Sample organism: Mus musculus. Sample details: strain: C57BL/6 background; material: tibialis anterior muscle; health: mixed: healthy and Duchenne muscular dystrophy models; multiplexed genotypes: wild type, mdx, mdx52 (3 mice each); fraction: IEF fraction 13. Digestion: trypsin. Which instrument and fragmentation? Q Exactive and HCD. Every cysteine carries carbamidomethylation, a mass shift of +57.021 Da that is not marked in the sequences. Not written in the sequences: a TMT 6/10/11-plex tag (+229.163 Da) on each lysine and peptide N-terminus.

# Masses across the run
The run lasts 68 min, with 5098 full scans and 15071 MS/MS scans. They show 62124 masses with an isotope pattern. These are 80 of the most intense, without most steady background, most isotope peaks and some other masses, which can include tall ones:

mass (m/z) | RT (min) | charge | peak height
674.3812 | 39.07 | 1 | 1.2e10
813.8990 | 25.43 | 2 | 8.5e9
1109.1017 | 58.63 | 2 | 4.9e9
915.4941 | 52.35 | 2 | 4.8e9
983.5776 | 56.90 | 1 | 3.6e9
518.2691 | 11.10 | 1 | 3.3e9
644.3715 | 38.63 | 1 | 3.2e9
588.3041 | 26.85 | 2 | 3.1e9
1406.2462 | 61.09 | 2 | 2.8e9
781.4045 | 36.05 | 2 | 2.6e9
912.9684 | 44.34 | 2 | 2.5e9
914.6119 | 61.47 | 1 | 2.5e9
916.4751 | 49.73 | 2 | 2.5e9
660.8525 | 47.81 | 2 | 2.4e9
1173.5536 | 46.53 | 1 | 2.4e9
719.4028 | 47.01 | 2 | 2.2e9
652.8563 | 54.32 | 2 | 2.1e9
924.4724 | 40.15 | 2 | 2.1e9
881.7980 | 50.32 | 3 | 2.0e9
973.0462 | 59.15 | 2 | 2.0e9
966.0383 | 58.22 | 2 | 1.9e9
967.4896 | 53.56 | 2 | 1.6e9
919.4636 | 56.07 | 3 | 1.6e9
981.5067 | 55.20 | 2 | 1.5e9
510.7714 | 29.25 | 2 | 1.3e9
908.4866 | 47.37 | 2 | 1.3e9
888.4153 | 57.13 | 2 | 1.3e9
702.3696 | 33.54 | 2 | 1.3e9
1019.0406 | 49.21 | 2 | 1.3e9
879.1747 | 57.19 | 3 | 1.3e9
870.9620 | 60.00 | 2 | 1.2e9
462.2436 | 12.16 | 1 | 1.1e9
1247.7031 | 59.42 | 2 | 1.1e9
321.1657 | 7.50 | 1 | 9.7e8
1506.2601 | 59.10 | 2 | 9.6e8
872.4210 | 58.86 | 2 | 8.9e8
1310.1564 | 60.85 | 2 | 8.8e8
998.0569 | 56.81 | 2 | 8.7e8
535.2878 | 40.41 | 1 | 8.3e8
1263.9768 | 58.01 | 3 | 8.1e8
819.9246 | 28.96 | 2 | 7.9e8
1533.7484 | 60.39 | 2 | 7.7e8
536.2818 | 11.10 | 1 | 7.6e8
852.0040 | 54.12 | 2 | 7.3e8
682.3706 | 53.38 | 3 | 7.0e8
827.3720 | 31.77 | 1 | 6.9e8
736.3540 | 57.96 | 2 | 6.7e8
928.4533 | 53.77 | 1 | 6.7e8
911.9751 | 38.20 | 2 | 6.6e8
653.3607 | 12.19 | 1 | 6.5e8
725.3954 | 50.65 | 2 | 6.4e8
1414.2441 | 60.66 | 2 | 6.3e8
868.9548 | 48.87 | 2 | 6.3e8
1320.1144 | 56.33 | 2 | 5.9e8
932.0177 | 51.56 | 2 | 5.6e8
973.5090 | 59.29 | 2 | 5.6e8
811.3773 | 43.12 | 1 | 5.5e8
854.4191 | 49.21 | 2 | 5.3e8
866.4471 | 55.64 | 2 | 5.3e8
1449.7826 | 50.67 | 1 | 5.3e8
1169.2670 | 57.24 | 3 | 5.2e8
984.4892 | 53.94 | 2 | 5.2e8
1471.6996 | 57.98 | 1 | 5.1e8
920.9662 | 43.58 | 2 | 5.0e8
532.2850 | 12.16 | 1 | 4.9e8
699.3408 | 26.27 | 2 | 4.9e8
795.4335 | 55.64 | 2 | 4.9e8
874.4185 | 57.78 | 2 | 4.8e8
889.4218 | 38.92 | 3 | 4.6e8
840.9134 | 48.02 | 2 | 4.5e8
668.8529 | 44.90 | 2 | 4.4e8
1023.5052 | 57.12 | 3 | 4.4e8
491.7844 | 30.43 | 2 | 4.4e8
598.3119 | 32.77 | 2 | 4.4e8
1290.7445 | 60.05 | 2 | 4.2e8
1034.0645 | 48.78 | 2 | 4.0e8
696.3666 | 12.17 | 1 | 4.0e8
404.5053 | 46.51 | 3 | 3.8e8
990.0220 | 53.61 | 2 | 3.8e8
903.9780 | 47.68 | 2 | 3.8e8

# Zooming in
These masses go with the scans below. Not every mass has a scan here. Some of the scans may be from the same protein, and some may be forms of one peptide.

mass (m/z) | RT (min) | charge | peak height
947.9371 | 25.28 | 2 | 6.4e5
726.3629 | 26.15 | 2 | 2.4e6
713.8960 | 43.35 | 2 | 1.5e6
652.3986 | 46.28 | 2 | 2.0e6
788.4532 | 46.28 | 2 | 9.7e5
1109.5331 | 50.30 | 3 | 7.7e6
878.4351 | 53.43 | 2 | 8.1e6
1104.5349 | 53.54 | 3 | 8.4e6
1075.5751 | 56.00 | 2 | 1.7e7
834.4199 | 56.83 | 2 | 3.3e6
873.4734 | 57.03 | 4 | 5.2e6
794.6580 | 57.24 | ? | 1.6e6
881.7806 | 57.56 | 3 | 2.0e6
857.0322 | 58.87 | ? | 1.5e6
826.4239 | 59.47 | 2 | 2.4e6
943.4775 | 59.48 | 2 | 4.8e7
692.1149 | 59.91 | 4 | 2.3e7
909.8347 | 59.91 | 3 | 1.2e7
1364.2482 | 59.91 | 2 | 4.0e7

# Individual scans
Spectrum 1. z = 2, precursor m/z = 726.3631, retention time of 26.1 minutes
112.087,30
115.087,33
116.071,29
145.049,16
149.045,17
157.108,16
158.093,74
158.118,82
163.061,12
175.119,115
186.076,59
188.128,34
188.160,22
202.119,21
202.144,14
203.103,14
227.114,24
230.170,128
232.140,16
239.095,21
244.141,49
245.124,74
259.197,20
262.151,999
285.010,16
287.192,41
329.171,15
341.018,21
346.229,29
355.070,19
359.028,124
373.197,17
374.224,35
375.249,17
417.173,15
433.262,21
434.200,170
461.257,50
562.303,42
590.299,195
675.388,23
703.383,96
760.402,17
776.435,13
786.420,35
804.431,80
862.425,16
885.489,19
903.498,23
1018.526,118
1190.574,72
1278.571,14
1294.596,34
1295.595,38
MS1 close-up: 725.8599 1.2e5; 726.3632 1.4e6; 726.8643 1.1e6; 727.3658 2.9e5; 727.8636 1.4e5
Matched peaks:
ion	m/z
y1	175.119
y2	262.151
y4	434.200
y8	862.425
b1	287.192
b2	374.224
b3	461.257
b4	590.299
b5	703.383
b6	804.431
b7	903.498
b8	1018.526
b10	1190.574
y1-18	157.108
y1-17	158.093
y2-18	244.141
y2-17	245.124
y4-17	417.173
b6-18	786.420
b7-18	885.489
a1	259.197
a2	346.229
a3	433.262
a4	562.303
a5	675.388
a6	776.435
Imm-R-17	112.087
whole tag	230.170
Likeliest peptide: GSSELTVDGDSR [confident]
Protein: Transcriptional repressor p66 alpha (Gatad2a, Q8CHY6)

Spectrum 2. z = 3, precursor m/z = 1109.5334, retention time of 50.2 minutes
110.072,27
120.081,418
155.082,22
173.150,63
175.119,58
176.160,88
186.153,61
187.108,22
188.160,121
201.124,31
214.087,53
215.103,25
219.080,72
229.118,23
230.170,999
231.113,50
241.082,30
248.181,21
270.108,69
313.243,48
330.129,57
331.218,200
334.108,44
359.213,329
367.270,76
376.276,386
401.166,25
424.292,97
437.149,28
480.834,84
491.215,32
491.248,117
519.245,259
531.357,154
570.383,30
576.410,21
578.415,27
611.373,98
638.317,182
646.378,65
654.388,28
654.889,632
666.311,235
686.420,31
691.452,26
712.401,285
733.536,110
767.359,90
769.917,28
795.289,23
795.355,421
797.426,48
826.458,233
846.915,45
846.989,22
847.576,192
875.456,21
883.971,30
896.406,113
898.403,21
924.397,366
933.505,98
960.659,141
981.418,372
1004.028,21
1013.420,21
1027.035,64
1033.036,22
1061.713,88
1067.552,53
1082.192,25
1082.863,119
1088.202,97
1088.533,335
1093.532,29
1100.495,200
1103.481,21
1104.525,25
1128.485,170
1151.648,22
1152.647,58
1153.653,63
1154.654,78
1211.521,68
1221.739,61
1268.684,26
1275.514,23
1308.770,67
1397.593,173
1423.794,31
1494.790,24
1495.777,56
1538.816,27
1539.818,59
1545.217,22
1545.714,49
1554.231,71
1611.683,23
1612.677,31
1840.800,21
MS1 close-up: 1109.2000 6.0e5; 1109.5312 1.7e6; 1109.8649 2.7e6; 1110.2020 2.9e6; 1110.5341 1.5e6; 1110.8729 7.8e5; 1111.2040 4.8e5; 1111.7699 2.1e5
Matched peaks:
ion	m/z
y1	376.276
y2	733.536
y2^2	367.270
y3	847.576
y3^2	424.292
y4	960.659
y4^2	480.834
y5	1061.713
y5^2	531.357
y6	1221.739
y6^2	611.373
y7	1308.770
y7^2	654.889
y8	1423.794
y8^2	712.401
y9	1538.816
y9^2	769.917
y10^2	826.458
y11^2	883.971
y12^2	933.505
b1	359.213
b2	519.245
b3	666.311
b4	795.355
b5	924.397
b6	981.418
b7	1128.485
b8	1275.514
y7-17^2	646.378
y11-17^2	875.456
b8-64	1211.521
b10-64	1397.593
b12-64	1611.683
a1	331.218
a2	491.248
a3	638.317
a4	767.359
a5	896.406
a7	1100.495
p-64^3	1088.202
int DV-28	187.108
int DL-28	201.124
int DV	215.103
int M(ox)A	219.080
int DL	229.118
int DVD	330.129
int M(ox)AD	334.108
int ADVD	401.166
int CFE	437.149
Imm-F	120.081
whole tag	230.170
p-64^3+i	1088.533
b12-64+i	1612.677
Likeliest peptide: ECFEEGFM(ox)ADVDLDDSCTLNKK [confident]
Protein: Threonine--tRNA ligase 2, cytoplasmic (Tars3, Q8BLY2)

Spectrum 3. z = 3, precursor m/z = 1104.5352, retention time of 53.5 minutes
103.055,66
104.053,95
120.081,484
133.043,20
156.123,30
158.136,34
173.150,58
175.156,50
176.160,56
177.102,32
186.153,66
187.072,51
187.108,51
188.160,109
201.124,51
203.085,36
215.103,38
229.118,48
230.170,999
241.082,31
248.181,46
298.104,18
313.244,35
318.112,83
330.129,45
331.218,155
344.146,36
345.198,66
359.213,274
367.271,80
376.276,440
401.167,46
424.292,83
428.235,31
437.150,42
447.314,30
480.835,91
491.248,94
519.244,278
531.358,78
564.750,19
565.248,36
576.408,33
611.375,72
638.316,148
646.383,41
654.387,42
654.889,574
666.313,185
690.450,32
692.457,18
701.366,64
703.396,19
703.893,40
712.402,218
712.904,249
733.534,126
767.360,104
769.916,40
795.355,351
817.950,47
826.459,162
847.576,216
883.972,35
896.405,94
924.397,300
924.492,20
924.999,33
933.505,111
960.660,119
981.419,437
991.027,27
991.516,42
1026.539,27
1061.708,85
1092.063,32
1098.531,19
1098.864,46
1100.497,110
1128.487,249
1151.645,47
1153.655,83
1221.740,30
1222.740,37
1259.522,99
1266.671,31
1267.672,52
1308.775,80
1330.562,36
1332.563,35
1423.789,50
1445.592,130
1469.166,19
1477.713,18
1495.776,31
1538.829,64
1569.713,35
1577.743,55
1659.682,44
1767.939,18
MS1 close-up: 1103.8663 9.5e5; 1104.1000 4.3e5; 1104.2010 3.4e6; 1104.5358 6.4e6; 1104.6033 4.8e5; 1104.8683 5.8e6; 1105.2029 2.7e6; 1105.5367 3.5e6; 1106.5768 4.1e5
Matched peaks:
ion	m/z
y1	376.276
y2	733.534
y2^2	367.271
y3	847.576
y3^2	424.292
y4	960.660
y4^2	480.835
y5	1061.708
y5^2	531.358
y6	1221.740
y6^2	611.375
y7	1308.775
y7^2	654.889
y8	1423.789
y8^2	712.402
y9	1538.829
y9^2	769.916
y10^2	826.459
y11^2	883.972
y12^2	933.505
y13^2	991.027
y14^2	1026.539
y15^2	1092.063
b1	359.213
b2	519.244
b3	666.313
b4	795.355
b5	924.397
b6	981.419
b7	1128.487
b8	1259.522
b9	1330.562
b10	1445.592
b12	1659.682
y8-18^2	703.396
y8-17^2	703.893
y10-17^2	817.950
y12-18^2	924.492
y12-17^2	924.999
a1	331.218
a2	491.248
a3	638.316
a4	767.360
a5	896.405
a7	1100.497
p-17^3	1098.531
int EG	187.072
int DV-28	187.108
int DL-28	201.124
int MA	203.085
int DV	215.103
int DL	229.118
int MAD	318.112
int DVD	330.129
int DLD	344.146
int ADVD	401.167
int CFE	437.150
Imm-M	104.053
Imm-F	120.081
Imm-C(cam)	133.043
whole tag	230.170
y8^2+i	712.904
p-17^3+i	1098.864
y6+i	1222.740
Likeliest peptide: ECFEEGFMADVDLDDSCTLNKK with an M+1 precursor [confident]
Protein: Threonine--tRNA ligase 2, cytoplasmic (Tars3, Q8BLY2)

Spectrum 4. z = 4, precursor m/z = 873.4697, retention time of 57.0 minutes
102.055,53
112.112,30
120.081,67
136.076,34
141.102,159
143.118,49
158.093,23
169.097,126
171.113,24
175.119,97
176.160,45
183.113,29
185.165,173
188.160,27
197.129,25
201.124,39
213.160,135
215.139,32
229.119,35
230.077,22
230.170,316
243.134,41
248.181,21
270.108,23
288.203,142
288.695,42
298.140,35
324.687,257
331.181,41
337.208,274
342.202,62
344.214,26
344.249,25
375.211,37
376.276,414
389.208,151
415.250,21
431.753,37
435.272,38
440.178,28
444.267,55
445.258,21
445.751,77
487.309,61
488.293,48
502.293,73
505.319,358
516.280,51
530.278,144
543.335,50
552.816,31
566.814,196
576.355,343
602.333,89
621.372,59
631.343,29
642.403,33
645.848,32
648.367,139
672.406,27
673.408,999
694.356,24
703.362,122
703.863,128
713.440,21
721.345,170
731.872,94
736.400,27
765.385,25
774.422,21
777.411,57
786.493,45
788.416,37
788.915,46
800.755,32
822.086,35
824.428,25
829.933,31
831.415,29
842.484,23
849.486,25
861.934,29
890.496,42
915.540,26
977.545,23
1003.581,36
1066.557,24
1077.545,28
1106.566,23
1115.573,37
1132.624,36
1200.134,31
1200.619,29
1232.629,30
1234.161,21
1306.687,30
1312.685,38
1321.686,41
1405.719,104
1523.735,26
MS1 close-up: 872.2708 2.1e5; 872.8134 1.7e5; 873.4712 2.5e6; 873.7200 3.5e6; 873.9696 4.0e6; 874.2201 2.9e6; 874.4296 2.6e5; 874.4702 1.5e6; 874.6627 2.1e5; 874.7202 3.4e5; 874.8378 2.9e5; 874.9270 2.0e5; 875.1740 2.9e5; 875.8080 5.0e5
Matched peaks:
ion	m/z
y1	175.119
y5	648.367
y5^2	324.687
y6	777.411
y6^2	389.208
y7	890.496
y7^2	445.751
y1-17	158.093
y5-17	631.343
y14-18^2	736.400
Imm-E	102.055
whole tag	230.170
Likeliest peptide: RHLTTSITTLNHLHM(ox)LAGGVDSLEAMTR(me)R [unlikely]
Protein: Vacuolar protein sorting-associated protein 53 homolog (Vps53, Q8CCB4), if the peptide is right

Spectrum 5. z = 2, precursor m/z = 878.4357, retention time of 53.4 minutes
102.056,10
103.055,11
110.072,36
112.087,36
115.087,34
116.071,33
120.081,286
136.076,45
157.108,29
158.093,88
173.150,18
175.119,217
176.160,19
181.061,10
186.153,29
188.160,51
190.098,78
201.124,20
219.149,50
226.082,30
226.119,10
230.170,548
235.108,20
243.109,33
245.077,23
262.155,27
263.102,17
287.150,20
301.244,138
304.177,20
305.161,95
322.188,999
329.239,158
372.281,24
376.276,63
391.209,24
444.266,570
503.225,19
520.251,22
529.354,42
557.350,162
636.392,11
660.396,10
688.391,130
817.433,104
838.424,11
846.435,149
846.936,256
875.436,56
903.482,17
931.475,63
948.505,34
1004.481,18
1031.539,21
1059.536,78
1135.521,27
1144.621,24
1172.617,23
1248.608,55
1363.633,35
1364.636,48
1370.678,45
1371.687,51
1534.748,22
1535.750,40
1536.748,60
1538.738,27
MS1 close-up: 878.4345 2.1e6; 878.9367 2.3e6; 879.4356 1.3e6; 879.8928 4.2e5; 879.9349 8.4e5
Matched peaks:
ion	m/z
y1	175.119
y2	322.188
b1	329.239
b2	444.266
b3	557.350
b4	688.391
b5	817.433
b6	931.475
b7	1059.536
b8	1172.617
y1-18	157.108
y1-17	158.093
y2-18	304.177
y2-17	305.161
y4-64	520.251
y7-64	875.436
y8-64	1004.481
y9-64	1135.521
y10-64	1248.608
y11-64	1363.633
b10-64	1370.678
a1	301.244
a3	529.354
a4	660.396
a6	903.482
a7	1031.539
a8	1144.621
p-64^2	846.435
int DF-28	235.108
int NQ	243.109
int DF	263.102
int NQIM(ox)	503.225
Imm-E	102.056
Imm-R-17	112.087
Imm-F	120.081
whole tag	230.170
p-64^2+i	846.936
y11-64+i	1364.636
b10-64+i	1371.687
Likeliest peptide: VDIMENQIM(ox)DFR [confident]
Protein: Glutathione S-transferase Mu 5 (Gstm5, P48774)

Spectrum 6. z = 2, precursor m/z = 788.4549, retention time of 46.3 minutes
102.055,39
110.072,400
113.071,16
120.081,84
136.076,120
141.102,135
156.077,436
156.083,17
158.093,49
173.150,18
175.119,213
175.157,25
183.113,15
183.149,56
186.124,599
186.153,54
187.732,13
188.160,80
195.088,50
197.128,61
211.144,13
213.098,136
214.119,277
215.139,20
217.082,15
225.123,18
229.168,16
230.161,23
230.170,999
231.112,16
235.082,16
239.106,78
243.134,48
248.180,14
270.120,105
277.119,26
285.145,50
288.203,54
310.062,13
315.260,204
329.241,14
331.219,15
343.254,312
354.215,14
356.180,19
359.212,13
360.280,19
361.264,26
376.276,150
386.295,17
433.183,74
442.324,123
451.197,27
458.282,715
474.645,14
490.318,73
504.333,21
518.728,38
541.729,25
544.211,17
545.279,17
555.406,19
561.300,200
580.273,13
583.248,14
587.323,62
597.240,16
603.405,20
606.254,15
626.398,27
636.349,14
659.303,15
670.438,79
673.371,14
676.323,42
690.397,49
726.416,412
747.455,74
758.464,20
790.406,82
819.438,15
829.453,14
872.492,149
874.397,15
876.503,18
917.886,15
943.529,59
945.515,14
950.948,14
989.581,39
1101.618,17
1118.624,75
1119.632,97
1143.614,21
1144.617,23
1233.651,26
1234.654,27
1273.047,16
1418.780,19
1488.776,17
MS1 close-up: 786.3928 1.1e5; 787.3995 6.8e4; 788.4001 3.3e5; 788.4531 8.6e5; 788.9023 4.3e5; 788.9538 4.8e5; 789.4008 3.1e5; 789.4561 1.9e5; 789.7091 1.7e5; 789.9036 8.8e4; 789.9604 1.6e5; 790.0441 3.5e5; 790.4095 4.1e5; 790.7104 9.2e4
Matched peaks:
ion	m/z
y1	376.276
y2	490.318
y3	603.405
y5	747.455
y6	876.503
y7	989.581
y8	1118.624
y9	1233.651
b1	343.254
b2	458.282
b3	587.323
b5	829.453
a1	315.260
Imm-E	102.055
whole tag	230.170
y8+i	1119.632
y9+i	1234.654
Likeliest peptide: LN(deam)EIEGSLNK [confident]
Protein: Laminin subunit gamma-1 (Lamc1, P02468)

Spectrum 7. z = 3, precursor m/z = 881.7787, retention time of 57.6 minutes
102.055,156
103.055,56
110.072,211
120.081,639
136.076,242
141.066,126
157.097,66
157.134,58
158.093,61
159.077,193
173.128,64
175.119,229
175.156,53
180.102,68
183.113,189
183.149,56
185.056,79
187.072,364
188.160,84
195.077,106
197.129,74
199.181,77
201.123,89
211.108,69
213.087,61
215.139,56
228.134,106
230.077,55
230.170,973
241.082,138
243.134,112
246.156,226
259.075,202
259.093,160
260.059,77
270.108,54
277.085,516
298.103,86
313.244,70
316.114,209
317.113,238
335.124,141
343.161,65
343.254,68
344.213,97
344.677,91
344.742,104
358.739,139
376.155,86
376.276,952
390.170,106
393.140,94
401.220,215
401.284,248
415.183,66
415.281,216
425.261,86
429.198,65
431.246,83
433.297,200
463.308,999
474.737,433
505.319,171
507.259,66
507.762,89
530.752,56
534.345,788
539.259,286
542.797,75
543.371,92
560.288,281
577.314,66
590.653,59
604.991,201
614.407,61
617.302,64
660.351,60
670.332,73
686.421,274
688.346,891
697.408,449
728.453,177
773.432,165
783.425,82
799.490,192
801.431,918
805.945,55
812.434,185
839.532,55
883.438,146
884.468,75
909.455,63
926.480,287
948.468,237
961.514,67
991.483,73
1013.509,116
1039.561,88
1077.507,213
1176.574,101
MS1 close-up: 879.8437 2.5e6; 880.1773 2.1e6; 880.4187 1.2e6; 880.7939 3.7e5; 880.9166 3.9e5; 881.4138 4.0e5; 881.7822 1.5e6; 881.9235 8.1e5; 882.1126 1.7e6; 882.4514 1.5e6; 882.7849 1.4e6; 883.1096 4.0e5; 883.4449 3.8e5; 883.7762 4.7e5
Matched peaks:
ion	m/z
y1	376.276
y2	463.308
y3	534.345
y4	697.408
y5	812.434
y6	926.480
y7	1039.561
b1	344.213
b2	431.246
b3	560.288
b4	688.346
b5	801.431
b6	948.468
b7	1077.507
b8	1176.574
y6-17	909.455
b4-18	670.332
b5-18	783.425
b6-64	884.468
b7-64	1013.509
a4	660.351
a5	773.432
int GEE-18	298.103
int GEE	316.114
int IND	343.161
int M(ox)EV	376.155
int IM(ox)E	390.170
int NDY	393.140
int EVGE	415.183
int GEEL	429.198
Imm-E	102.055
Imm-Y	136.076
whole tag	230.170
Likeliest peptide: NSEQIM(ox)EVGEELINDYASK [confident]
Protein: ER membrane protein complex subunit 2 (Emc2, Q9CRD2)

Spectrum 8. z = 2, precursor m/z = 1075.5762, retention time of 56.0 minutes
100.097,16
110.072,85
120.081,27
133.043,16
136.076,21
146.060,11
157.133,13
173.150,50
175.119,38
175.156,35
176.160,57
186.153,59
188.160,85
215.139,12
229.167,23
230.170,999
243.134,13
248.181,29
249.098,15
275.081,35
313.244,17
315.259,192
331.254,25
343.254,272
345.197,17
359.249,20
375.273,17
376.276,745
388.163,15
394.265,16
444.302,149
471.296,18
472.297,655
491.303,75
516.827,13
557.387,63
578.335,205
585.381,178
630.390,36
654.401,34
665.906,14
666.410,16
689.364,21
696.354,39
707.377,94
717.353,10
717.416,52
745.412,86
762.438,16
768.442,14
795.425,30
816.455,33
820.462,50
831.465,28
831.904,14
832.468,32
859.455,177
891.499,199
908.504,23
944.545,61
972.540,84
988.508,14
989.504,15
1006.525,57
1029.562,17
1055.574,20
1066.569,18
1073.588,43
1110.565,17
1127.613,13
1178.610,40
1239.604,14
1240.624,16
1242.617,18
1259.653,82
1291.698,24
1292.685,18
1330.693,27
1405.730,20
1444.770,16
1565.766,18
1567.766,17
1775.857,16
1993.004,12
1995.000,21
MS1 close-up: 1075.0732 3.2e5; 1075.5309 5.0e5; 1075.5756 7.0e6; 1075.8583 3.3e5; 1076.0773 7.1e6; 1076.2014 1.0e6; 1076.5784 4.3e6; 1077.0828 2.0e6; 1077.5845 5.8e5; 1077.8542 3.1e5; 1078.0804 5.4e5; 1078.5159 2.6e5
Matched peaks:
ion	m/z
y1	376.276
y2	491.303
y3	578.335
y4	707.377
y5	820.462
y6	891.499
y7	1006.525
y9	1178.610
y10	1291.698
y11	1405.730
y12	1565.766
b1	343.254
b2	472.297
b3	585.381
b4	745.412
b5	859.455
b6	972.540
b7	1073.588
b9	1259.653
b10	1330.693
y1-17	359.249
y4-18	689.364
y7-18	988.508
y7-17	989.504
b7-18	1055.574
b9-17	1242.617
a1	315.259
a2	444.302
a3	557.387
a4	717.416
a5	831.465
a6	944.545
p-18^2	1066.569
int LT	215.139
int EI	243.134
int CN	275.081
int ICN	388.163
Imm-C(cam)	133.043
whole tag	230.170
Likeliest peptide: LEICNLTADALESDK [confident]
Protein: Calpain-3 (Capn3, Q64691)

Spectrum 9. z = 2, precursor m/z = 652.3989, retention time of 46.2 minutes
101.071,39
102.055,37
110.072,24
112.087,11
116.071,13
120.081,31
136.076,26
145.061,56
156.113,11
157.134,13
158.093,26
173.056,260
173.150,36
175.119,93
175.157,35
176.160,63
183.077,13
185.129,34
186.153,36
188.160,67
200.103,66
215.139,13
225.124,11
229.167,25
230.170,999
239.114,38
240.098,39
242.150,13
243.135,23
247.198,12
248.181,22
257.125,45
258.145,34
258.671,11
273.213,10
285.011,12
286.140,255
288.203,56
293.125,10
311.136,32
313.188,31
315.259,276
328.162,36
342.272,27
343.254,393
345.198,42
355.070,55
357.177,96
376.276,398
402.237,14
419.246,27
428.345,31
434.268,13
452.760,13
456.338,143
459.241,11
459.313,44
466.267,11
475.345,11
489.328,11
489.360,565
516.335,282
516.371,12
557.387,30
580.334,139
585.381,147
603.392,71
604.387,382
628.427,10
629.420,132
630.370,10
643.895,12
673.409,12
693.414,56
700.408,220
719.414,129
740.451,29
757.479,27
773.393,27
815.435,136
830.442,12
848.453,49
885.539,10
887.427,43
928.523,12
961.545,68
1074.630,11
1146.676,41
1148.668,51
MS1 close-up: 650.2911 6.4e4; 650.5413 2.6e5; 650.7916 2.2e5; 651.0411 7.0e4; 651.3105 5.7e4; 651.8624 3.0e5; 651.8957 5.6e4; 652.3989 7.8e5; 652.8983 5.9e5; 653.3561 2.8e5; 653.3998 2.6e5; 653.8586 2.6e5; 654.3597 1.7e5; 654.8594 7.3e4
Matched peaks:
ion	m/z
y1	376.276
y2	489.360
y3	604.387
y4	719.414
y5	848.453
y6	961.545
b1	343.254
b2	456.338
b3	585.381
b4	700.408
b5	815.435
b6	928.523
y5-18	830.442
a1	315.259
a2	428.345
a3	557.387
int LE-28	215.139
int LE-18	225.124
int LE	243.135
Imm-E	102.055
whole tag	230.170
Likeliest peptide: ILEDDLK [confident]
Protein: ATP-binding cassette sub-family E member 1 (Abce1, P61222)

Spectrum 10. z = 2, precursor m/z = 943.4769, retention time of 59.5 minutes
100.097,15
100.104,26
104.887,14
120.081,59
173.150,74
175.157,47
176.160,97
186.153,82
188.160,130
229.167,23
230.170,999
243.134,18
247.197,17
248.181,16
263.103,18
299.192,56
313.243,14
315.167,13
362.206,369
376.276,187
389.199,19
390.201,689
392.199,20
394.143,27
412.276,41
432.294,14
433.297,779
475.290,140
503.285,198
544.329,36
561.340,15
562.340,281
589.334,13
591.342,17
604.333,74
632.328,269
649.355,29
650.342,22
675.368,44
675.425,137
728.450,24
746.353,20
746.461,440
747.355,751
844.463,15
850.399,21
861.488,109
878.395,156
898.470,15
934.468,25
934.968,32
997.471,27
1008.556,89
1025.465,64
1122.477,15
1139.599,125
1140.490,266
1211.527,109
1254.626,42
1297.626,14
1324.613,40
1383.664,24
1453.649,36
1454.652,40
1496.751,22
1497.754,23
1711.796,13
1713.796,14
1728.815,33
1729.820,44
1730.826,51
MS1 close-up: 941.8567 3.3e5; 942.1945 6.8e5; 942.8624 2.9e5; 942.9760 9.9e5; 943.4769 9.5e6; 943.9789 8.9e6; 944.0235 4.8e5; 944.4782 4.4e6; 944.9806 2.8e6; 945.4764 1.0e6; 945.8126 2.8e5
Matched peaks:
ion	m/z
y1	376.276
y2	433.297
y3	562.340
y4	675.425
y5	746.461
y6	861.488
y7	1008.556
y8	1139.599
y9	1254.626
y10	1383.664
y11	1496.751
b1	390.201
b2	503.285
b3	632.328
b4	747.355
b5	878.395
b6	1025.465
b7	1140.490
b8	1211.527
b9	1324.613
b10	1453.649
y3-18	544.329
y5-18	728.450
y6-17	844.463
b7-18	1122.477
a1	362.206
a2	475.290
a3	604.333
a5	850.399
a6	997.471
p-18^2	934.468
p-17^2	934.968
int LE	243.134
int FD	263.103
int DMF	394.143
Imm-F	120.081
whole tag	230.170
b10+i	1454.652
y11+i	1497.754
Likeliest peptide: CLEDMFDALEGK [confident]
Protein: Carnitine O-palmitoyltransferase 2, mitochondrial (Cpt2, P52825)

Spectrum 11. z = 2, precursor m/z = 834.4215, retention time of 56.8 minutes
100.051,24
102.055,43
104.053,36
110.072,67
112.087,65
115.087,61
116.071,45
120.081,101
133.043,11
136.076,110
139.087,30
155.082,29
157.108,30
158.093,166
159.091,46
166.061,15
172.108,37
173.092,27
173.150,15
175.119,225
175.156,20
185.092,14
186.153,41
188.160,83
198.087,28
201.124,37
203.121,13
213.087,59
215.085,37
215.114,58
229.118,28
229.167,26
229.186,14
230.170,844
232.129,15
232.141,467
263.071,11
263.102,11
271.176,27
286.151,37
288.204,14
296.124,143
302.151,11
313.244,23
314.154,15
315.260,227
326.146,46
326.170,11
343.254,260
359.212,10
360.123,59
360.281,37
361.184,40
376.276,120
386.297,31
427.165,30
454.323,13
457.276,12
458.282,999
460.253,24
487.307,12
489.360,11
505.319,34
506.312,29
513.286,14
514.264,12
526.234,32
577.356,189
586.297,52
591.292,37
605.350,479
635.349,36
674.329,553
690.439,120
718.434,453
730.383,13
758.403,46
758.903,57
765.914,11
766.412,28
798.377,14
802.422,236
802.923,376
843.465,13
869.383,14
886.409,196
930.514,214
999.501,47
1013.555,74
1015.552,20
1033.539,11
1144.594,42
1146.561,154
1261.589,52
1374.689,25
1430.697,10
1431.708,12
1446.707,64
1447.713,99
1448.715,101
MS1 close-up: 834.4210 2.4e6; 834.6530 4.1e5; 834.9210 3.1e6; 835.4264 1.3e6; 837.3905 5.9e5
Matched peaks:
ion	m/z
y1	175.119
y2	232.141
y3	361.184
y4	460.253
y5	591.292
b1	343.254
b2	458.282
b3	605.350
b4	718.434
b6	930.514
y1-18	157.108
y1-17	158.093
y2-17	215.114
y6-64	674.329
y8-64	886.409
y10-64	1146.561
y11-64	1261.589
b7-64	1013.555
b8-64	1144.594
a1	315.260
a3	577.356
a4	690.439
p-64^2	802.422
int PD-28	185.092
int VE-28	201.124
int PD	213.087
int VE	229.118
int DM(ox)	263.071
int DF	263.102
int LPD	326.170
int PDM(ox)	360.123
Imm-E	102.055
Imm-M	104.053
Imm-R-17	112.087
Imm-F	120.081
whole tag	230.170
p-64^2+i	802.923
Likeliest peptide: LDFLPDM(ox)MVEGR [probable] / LDFLPDMM(ox)VEGR [unlikely]
The site of the modification is ambiguous.
Protein: CUGBP, Elav-like family member 2 (Celf2, A0AAA9WVX7)

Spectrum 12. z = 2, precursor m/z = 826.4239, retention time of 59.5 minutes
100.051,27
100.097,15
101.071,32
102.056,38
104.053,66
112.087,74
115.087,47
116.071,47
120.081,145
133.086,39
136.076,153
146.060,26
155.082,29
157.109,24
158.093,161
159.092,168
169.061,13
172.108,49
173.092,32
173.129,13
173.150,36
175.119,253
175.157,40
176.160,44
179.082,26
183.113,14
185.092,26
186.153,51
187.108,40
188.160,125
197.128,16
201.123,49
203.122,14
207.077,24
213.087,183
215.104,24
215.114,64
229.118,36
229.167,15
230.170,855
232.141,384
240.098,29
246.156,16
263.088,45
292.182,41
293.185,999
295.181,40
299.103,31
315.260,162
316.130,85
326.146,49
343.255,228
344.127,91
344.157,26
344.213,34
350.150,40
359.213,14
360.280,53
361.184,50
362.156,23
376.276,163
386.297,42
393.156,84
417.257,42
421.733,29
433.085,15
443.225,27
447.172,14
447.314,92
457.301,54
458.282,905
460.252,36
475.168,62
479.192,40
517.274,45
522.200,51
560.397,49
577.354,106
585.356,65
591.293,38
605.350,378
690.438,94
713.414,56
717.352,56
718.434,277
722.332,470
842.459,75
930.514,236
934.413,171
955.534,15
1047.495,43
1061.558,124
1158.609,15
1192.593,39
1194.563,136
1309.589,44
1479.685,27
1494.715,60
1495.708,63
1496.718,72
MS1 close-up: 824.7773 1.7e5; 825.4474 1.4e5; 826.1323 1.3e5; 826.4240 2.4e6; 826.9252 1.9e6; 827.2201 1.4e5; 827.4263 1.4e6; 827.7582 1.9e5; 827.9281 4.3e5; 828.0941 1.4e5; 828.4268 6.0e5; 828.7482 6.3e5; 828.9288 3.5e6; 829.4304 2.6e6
Compared with scan 11, the neutral mass is about 16.00 Da lighter. Recurring here: scan 11's b3, b4, b6, y1, y2, y3, y4 and y5.
Matched peaks:
ion	m/z
y1	175.119
y2	232.141
y3	361.184
y4	460.252
y5	591.293
y6	722.332
y8	934.413
y9	1047.495
y10	1194.563
y11	1309.589
b1	343.255
b2	458.282
b3	605.350
b4	718.434
b6	930.514
b7	1061.558
b8	1192.593
y1-18	157.109
y1-17	158.093
y2-17	215.114
y3-17	344.157
y4-17	443.225
a1	315.260
a3	577.354
a4	690.438
int PD-28	185.092
int VE-28	201.123
int PD	213.087
int VE	229.118
int MM	263.088
int PDM	344.127
int MMV	362.156
int PDMM	475.168
Imm-E	102.056
Imm-M	104.053
Imm-R-17	112.087
Imm-F	120.081
whole tag	230.170
Likeliest peptide: LDFLPDMMVEGR [confident]
Protein: CUGBP, Elav-like family member 2 (Celf2, A0AAA9WVX7)

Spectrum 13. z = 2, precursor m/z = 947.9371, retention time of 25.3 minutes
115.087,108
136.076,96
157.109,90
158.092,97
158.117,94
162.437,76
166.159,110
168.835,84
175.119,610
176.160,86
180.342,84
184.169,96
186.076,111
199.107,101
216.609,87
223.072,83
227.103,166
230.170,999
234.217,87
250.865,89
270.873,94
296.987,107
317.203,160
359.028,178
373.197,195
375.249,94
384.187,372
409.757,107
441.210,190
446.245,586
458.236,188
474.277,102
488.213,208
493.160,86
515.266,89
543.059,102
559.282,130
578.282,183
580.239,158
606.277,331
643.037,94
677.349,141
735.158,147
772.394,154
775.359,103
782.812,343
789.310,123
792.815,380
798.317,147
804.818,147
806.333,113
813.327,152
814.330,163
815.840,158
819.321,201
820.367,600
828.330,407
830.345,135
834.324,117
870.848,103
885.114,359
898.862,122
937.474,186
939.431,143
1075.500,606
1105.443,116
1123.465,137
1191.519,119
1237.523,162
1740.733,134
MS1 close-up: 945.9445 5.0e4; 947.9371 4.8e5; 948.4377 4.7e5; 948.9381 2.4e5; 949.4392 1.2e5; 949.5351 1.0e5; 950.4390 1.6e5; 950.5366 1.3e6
Matched peaks:
ion	m/z
y1	175.119
y4	458.236
y5	559.282
y7	772.394
y10	1075.500
b1	317.203
b2	446.245
b3	606.277
b5	820.367
b8	1123.465
b9	1237.523
y1-18	157.109
y1-17	158.092
y3-17	384.187
y4-17	441.210
a3	578.282
p-17^2	939.431
whole tag	230.170
Likeliest peptide: SECVDSSENVTGPER [confident]
Protein: A kinase anchor protein 11 (Akap11, E9Q777)

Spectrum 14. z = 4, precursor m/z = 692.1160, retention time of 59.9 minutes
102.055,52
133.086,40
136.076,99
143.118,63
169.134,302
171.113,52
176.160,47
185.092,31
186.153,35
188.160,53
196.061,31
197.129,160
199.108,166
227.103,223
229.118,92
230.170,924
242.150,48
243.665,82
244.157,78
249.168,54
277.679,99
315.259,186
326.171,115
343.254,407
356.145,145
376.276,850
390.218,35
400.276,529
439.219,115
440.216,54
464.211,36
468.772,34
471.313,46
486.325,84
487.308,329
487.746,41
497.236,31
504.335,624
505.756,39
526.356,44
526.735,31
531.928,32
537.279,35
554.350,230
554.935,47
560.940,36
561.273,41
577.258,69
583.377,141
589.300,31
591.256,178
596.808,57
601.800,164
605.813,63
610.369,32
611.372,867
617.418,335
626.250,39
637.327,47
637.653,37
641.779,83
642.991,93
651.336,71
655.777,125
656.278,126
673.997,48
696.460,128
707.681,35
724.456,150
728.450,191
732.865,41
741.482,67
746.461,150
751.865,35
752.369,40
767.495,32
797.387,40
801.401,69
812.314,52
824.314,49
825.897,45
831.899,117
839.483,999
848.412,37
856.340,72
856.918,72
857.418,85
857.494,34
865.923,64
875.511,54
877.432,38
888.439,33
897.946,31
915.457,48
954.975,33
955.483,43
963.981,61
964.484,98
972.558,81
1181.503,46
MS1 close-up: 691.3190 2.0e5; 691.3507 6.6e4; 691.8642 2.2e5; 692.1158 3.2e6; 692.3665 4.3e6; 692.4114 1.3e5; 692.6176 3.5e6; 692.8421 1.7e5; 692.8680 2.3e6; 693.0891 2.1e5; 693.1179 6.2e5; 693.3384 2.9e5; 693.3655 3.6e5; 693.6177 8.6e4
Matched peaks: none made
Likeliest peptide: no peptide assigned

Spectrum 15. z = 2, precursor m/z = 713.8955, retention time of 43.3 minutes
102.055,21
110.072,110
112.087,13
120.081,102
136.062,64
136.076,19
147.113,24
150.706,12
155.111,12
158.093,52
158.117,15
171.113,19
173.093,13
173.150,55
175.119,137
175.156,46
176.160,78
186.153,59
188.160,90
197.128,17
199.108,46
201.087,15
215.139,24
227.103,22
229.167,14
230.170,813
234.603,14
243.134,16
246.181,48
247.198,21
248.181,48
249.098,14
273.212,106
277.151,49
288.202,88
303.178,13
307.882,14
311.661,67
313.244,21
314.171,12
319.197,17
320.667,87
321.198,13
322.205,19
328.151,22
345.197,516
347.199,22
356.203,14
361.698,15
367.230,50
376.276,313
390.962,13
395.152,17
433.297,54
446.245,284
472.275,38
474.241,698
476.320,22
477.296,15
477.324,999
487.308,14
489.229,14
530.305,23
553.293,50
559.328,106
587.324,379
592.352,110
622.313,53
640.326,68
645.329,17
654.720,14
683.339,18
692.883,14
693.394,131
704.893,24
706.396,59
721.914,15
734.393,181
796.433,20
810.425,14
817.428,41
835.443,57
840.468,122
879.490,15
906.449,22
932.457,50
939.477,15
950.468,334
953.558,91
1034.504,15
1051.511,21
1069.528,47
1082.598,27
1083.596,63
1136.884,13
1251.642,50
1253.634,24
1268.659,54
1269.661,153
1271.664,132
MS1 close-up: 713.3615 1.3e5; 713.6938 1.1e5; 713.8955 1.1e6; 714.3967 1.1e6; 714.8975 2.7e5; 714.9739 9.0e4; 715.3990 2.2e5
Matched peaks:
ion	m/z
y1	376.276
y2	477.324
y3	592.352
y4	693.394
y5	840.468
y6	953.558
y7	1082.598
b1	345.197
b2	474.241
b3	587.324
b4	734.393
b5	835.443
b6	950.468
b7	1051.511
b5-18	817.428
b6-18	932.457
a2	446.245
a3	559.328
a4	706.396
p-18^2	704.893
int EL-28	215.139
int EL	243.134
Imm-E	102.055
Imm-F	120.081
whole tag	230.170
Likeliest peptide: DELFTDTK [confident]
Protein: Carnitine O-palmitoyltransferase 2, mitochondrial (Cpt2, P52825)

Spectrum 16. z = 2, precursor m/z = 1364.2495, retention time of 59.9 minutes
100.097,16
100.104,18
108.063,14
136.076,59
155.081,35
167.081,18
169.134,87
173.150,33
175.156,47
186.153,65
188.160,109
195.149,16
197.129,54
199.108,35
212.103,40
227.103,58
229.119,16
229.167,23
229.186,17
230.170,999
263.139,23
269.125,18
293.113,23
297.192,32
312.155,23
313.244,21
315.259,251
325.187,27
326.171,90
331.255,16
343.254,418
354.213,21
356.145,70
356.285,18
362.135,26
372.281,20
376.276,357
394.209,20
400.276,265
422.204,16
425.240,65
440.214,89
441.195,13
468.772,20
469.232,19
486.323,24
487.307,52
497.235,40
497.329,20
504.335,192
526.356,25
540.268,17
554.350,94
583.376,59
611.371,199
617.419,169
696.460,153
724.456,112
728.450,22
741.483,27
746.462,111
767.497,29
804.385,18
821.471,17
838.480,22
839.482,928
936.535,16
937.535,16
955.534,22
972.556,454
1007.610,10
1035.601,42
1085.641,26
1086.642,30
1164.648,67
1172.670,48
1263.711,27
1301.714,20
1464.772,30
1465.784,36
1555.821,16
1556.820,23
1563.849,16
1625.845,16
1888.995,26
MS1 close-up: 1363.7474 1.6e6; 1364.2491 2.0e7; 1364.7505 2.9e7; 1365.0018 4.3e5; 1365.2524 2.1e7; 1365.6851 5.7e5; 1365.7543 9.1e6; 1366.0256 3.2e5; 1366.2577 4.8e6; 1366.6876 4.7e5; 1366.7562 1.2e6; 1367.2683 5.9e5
Matched peaks:
ion	m/z
y1	376.276
y2	504.335
y3	617.419
y4	746.462
y6	972.556
y7	1085.641
y8	1172.670
y9	1301.714
y10	1464.772
y11	1563.849
y14	1888.995
b1	343.254
b2	400.276
b3	497.329
b4	554.350
b5	611.371
b6	724.456
b7	839.482
b8	936.535
b9	1035.601
b10	1164.648
b11	1263.711
b13	1555.821
y2-18	486.323
y2-17	487.307
y4-18	728.450
y6-17	955.534
b7-18	821.471
a1	315.259
a2	372.281
a4	526.356
a5	583.376
a6	696.460
a9	1007.610
int GP	155.081
int PV-28	169.134
int PV	197.129
int PE-28	199.108
int GPG	212.103
int PE	227.103
int LD	229.119
int VY	263.139
int GPGG	269.125
int YE	293.113
int DPV	312.155
int PGGL	325.187
int LDP	326.171
int PEE	356.145
int LDPV	425.240
int PGGLD	440.214
int DPVE	441.195
int LPEE	469.232
Imm-Y	136.076
whole tag	230.170
b8+i	937.535
y7+i	1086.642
y10+i	1465.784
b13+i	1556.820
Likeliest peptide: LGPGGLDPVEVYESLPEELQK [confident]
Protein: Hsp90 co-chaperone Cdc37 (Cdc37, Q61081)

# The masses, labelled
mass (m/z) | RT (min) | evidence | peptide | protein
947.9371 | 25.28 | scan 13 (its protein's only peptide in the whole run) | SECVDSSENVTGPER | Akap11 (rests on one peptide)
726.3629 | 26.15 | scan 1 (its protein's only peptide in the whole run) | GSSELTVDGDSR | Gatad2a (rests on one peptide)
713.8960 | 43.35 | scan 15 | DELFTDTK | Cpt2
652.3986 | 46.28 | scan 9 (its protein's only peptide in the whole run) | ILEDDLK | Abce1 (rests on one peptide)
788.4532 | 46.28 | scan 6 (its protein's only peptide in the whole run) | LN(deam)EIEGSLNK | Lamc1 (rests on one peptide)
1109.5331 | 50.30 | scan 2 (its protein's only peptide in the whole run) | ECFEEGFM(ox)ADVDLDDSCTLNKK | Tars3 (rests on one peptide)
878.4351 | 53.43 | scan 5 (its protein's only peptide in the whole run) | VDIMENQIM(ox)DFR | Gstm5 (rests on one peptide)
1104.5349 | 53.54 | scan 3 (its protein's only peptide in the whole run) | ECFEEGFMADVDLDDSCTLNKK with an M+1 precursor | Tars3 (rests on one peptide)
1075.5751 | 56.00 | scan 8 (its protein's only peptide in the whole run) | LEICNLTADALESDK | Capn3 (rests on one peptide)
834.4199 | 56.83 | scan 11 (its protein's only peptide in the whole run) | LDFLPDM(ox)MVEGR (site uncertain) | Celf2 (rests on one peptide)
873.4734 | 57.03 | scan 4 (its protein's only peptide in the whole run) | RHLTTSITTLNHLHM(ox)LAGGVDSLEAMTR(me)R (only a guess) | Vps53, if the peptide is right (rests on one peptide)
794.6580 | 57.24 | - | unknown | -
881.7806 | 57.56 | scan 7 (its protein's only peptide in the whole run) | NSEQIM(ox)EVGEELINDYASK | Emc2 (rests on one peptide)
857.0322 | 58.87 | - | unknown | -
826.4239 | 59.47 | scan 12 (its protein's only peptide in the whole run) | LDFLPDMMVEGR | Celf2 (rests on one peptide)
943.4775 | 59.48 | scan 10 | CLEDMFDALEGK | Cpt2
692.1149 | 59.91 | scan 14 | unknown | -
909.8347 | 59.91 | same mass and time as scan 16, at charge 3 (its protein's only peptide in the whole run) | LGPGGLDPVEVYESLPEELQK | Cdc37 (rests on one peptide)
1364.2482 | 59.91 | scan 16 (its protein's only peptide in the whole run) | LGPGGLDPVEVYESLPEELQK | Cdc37 (rests on one peptide)

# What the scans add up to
- Scans 10 and 15: 2 peptides of Carnitine O-palmitoyltransferase 2, mitochondrial (Cpt2, P52825). These scans cover residues 232-239 and 643-654 of its 658 residues.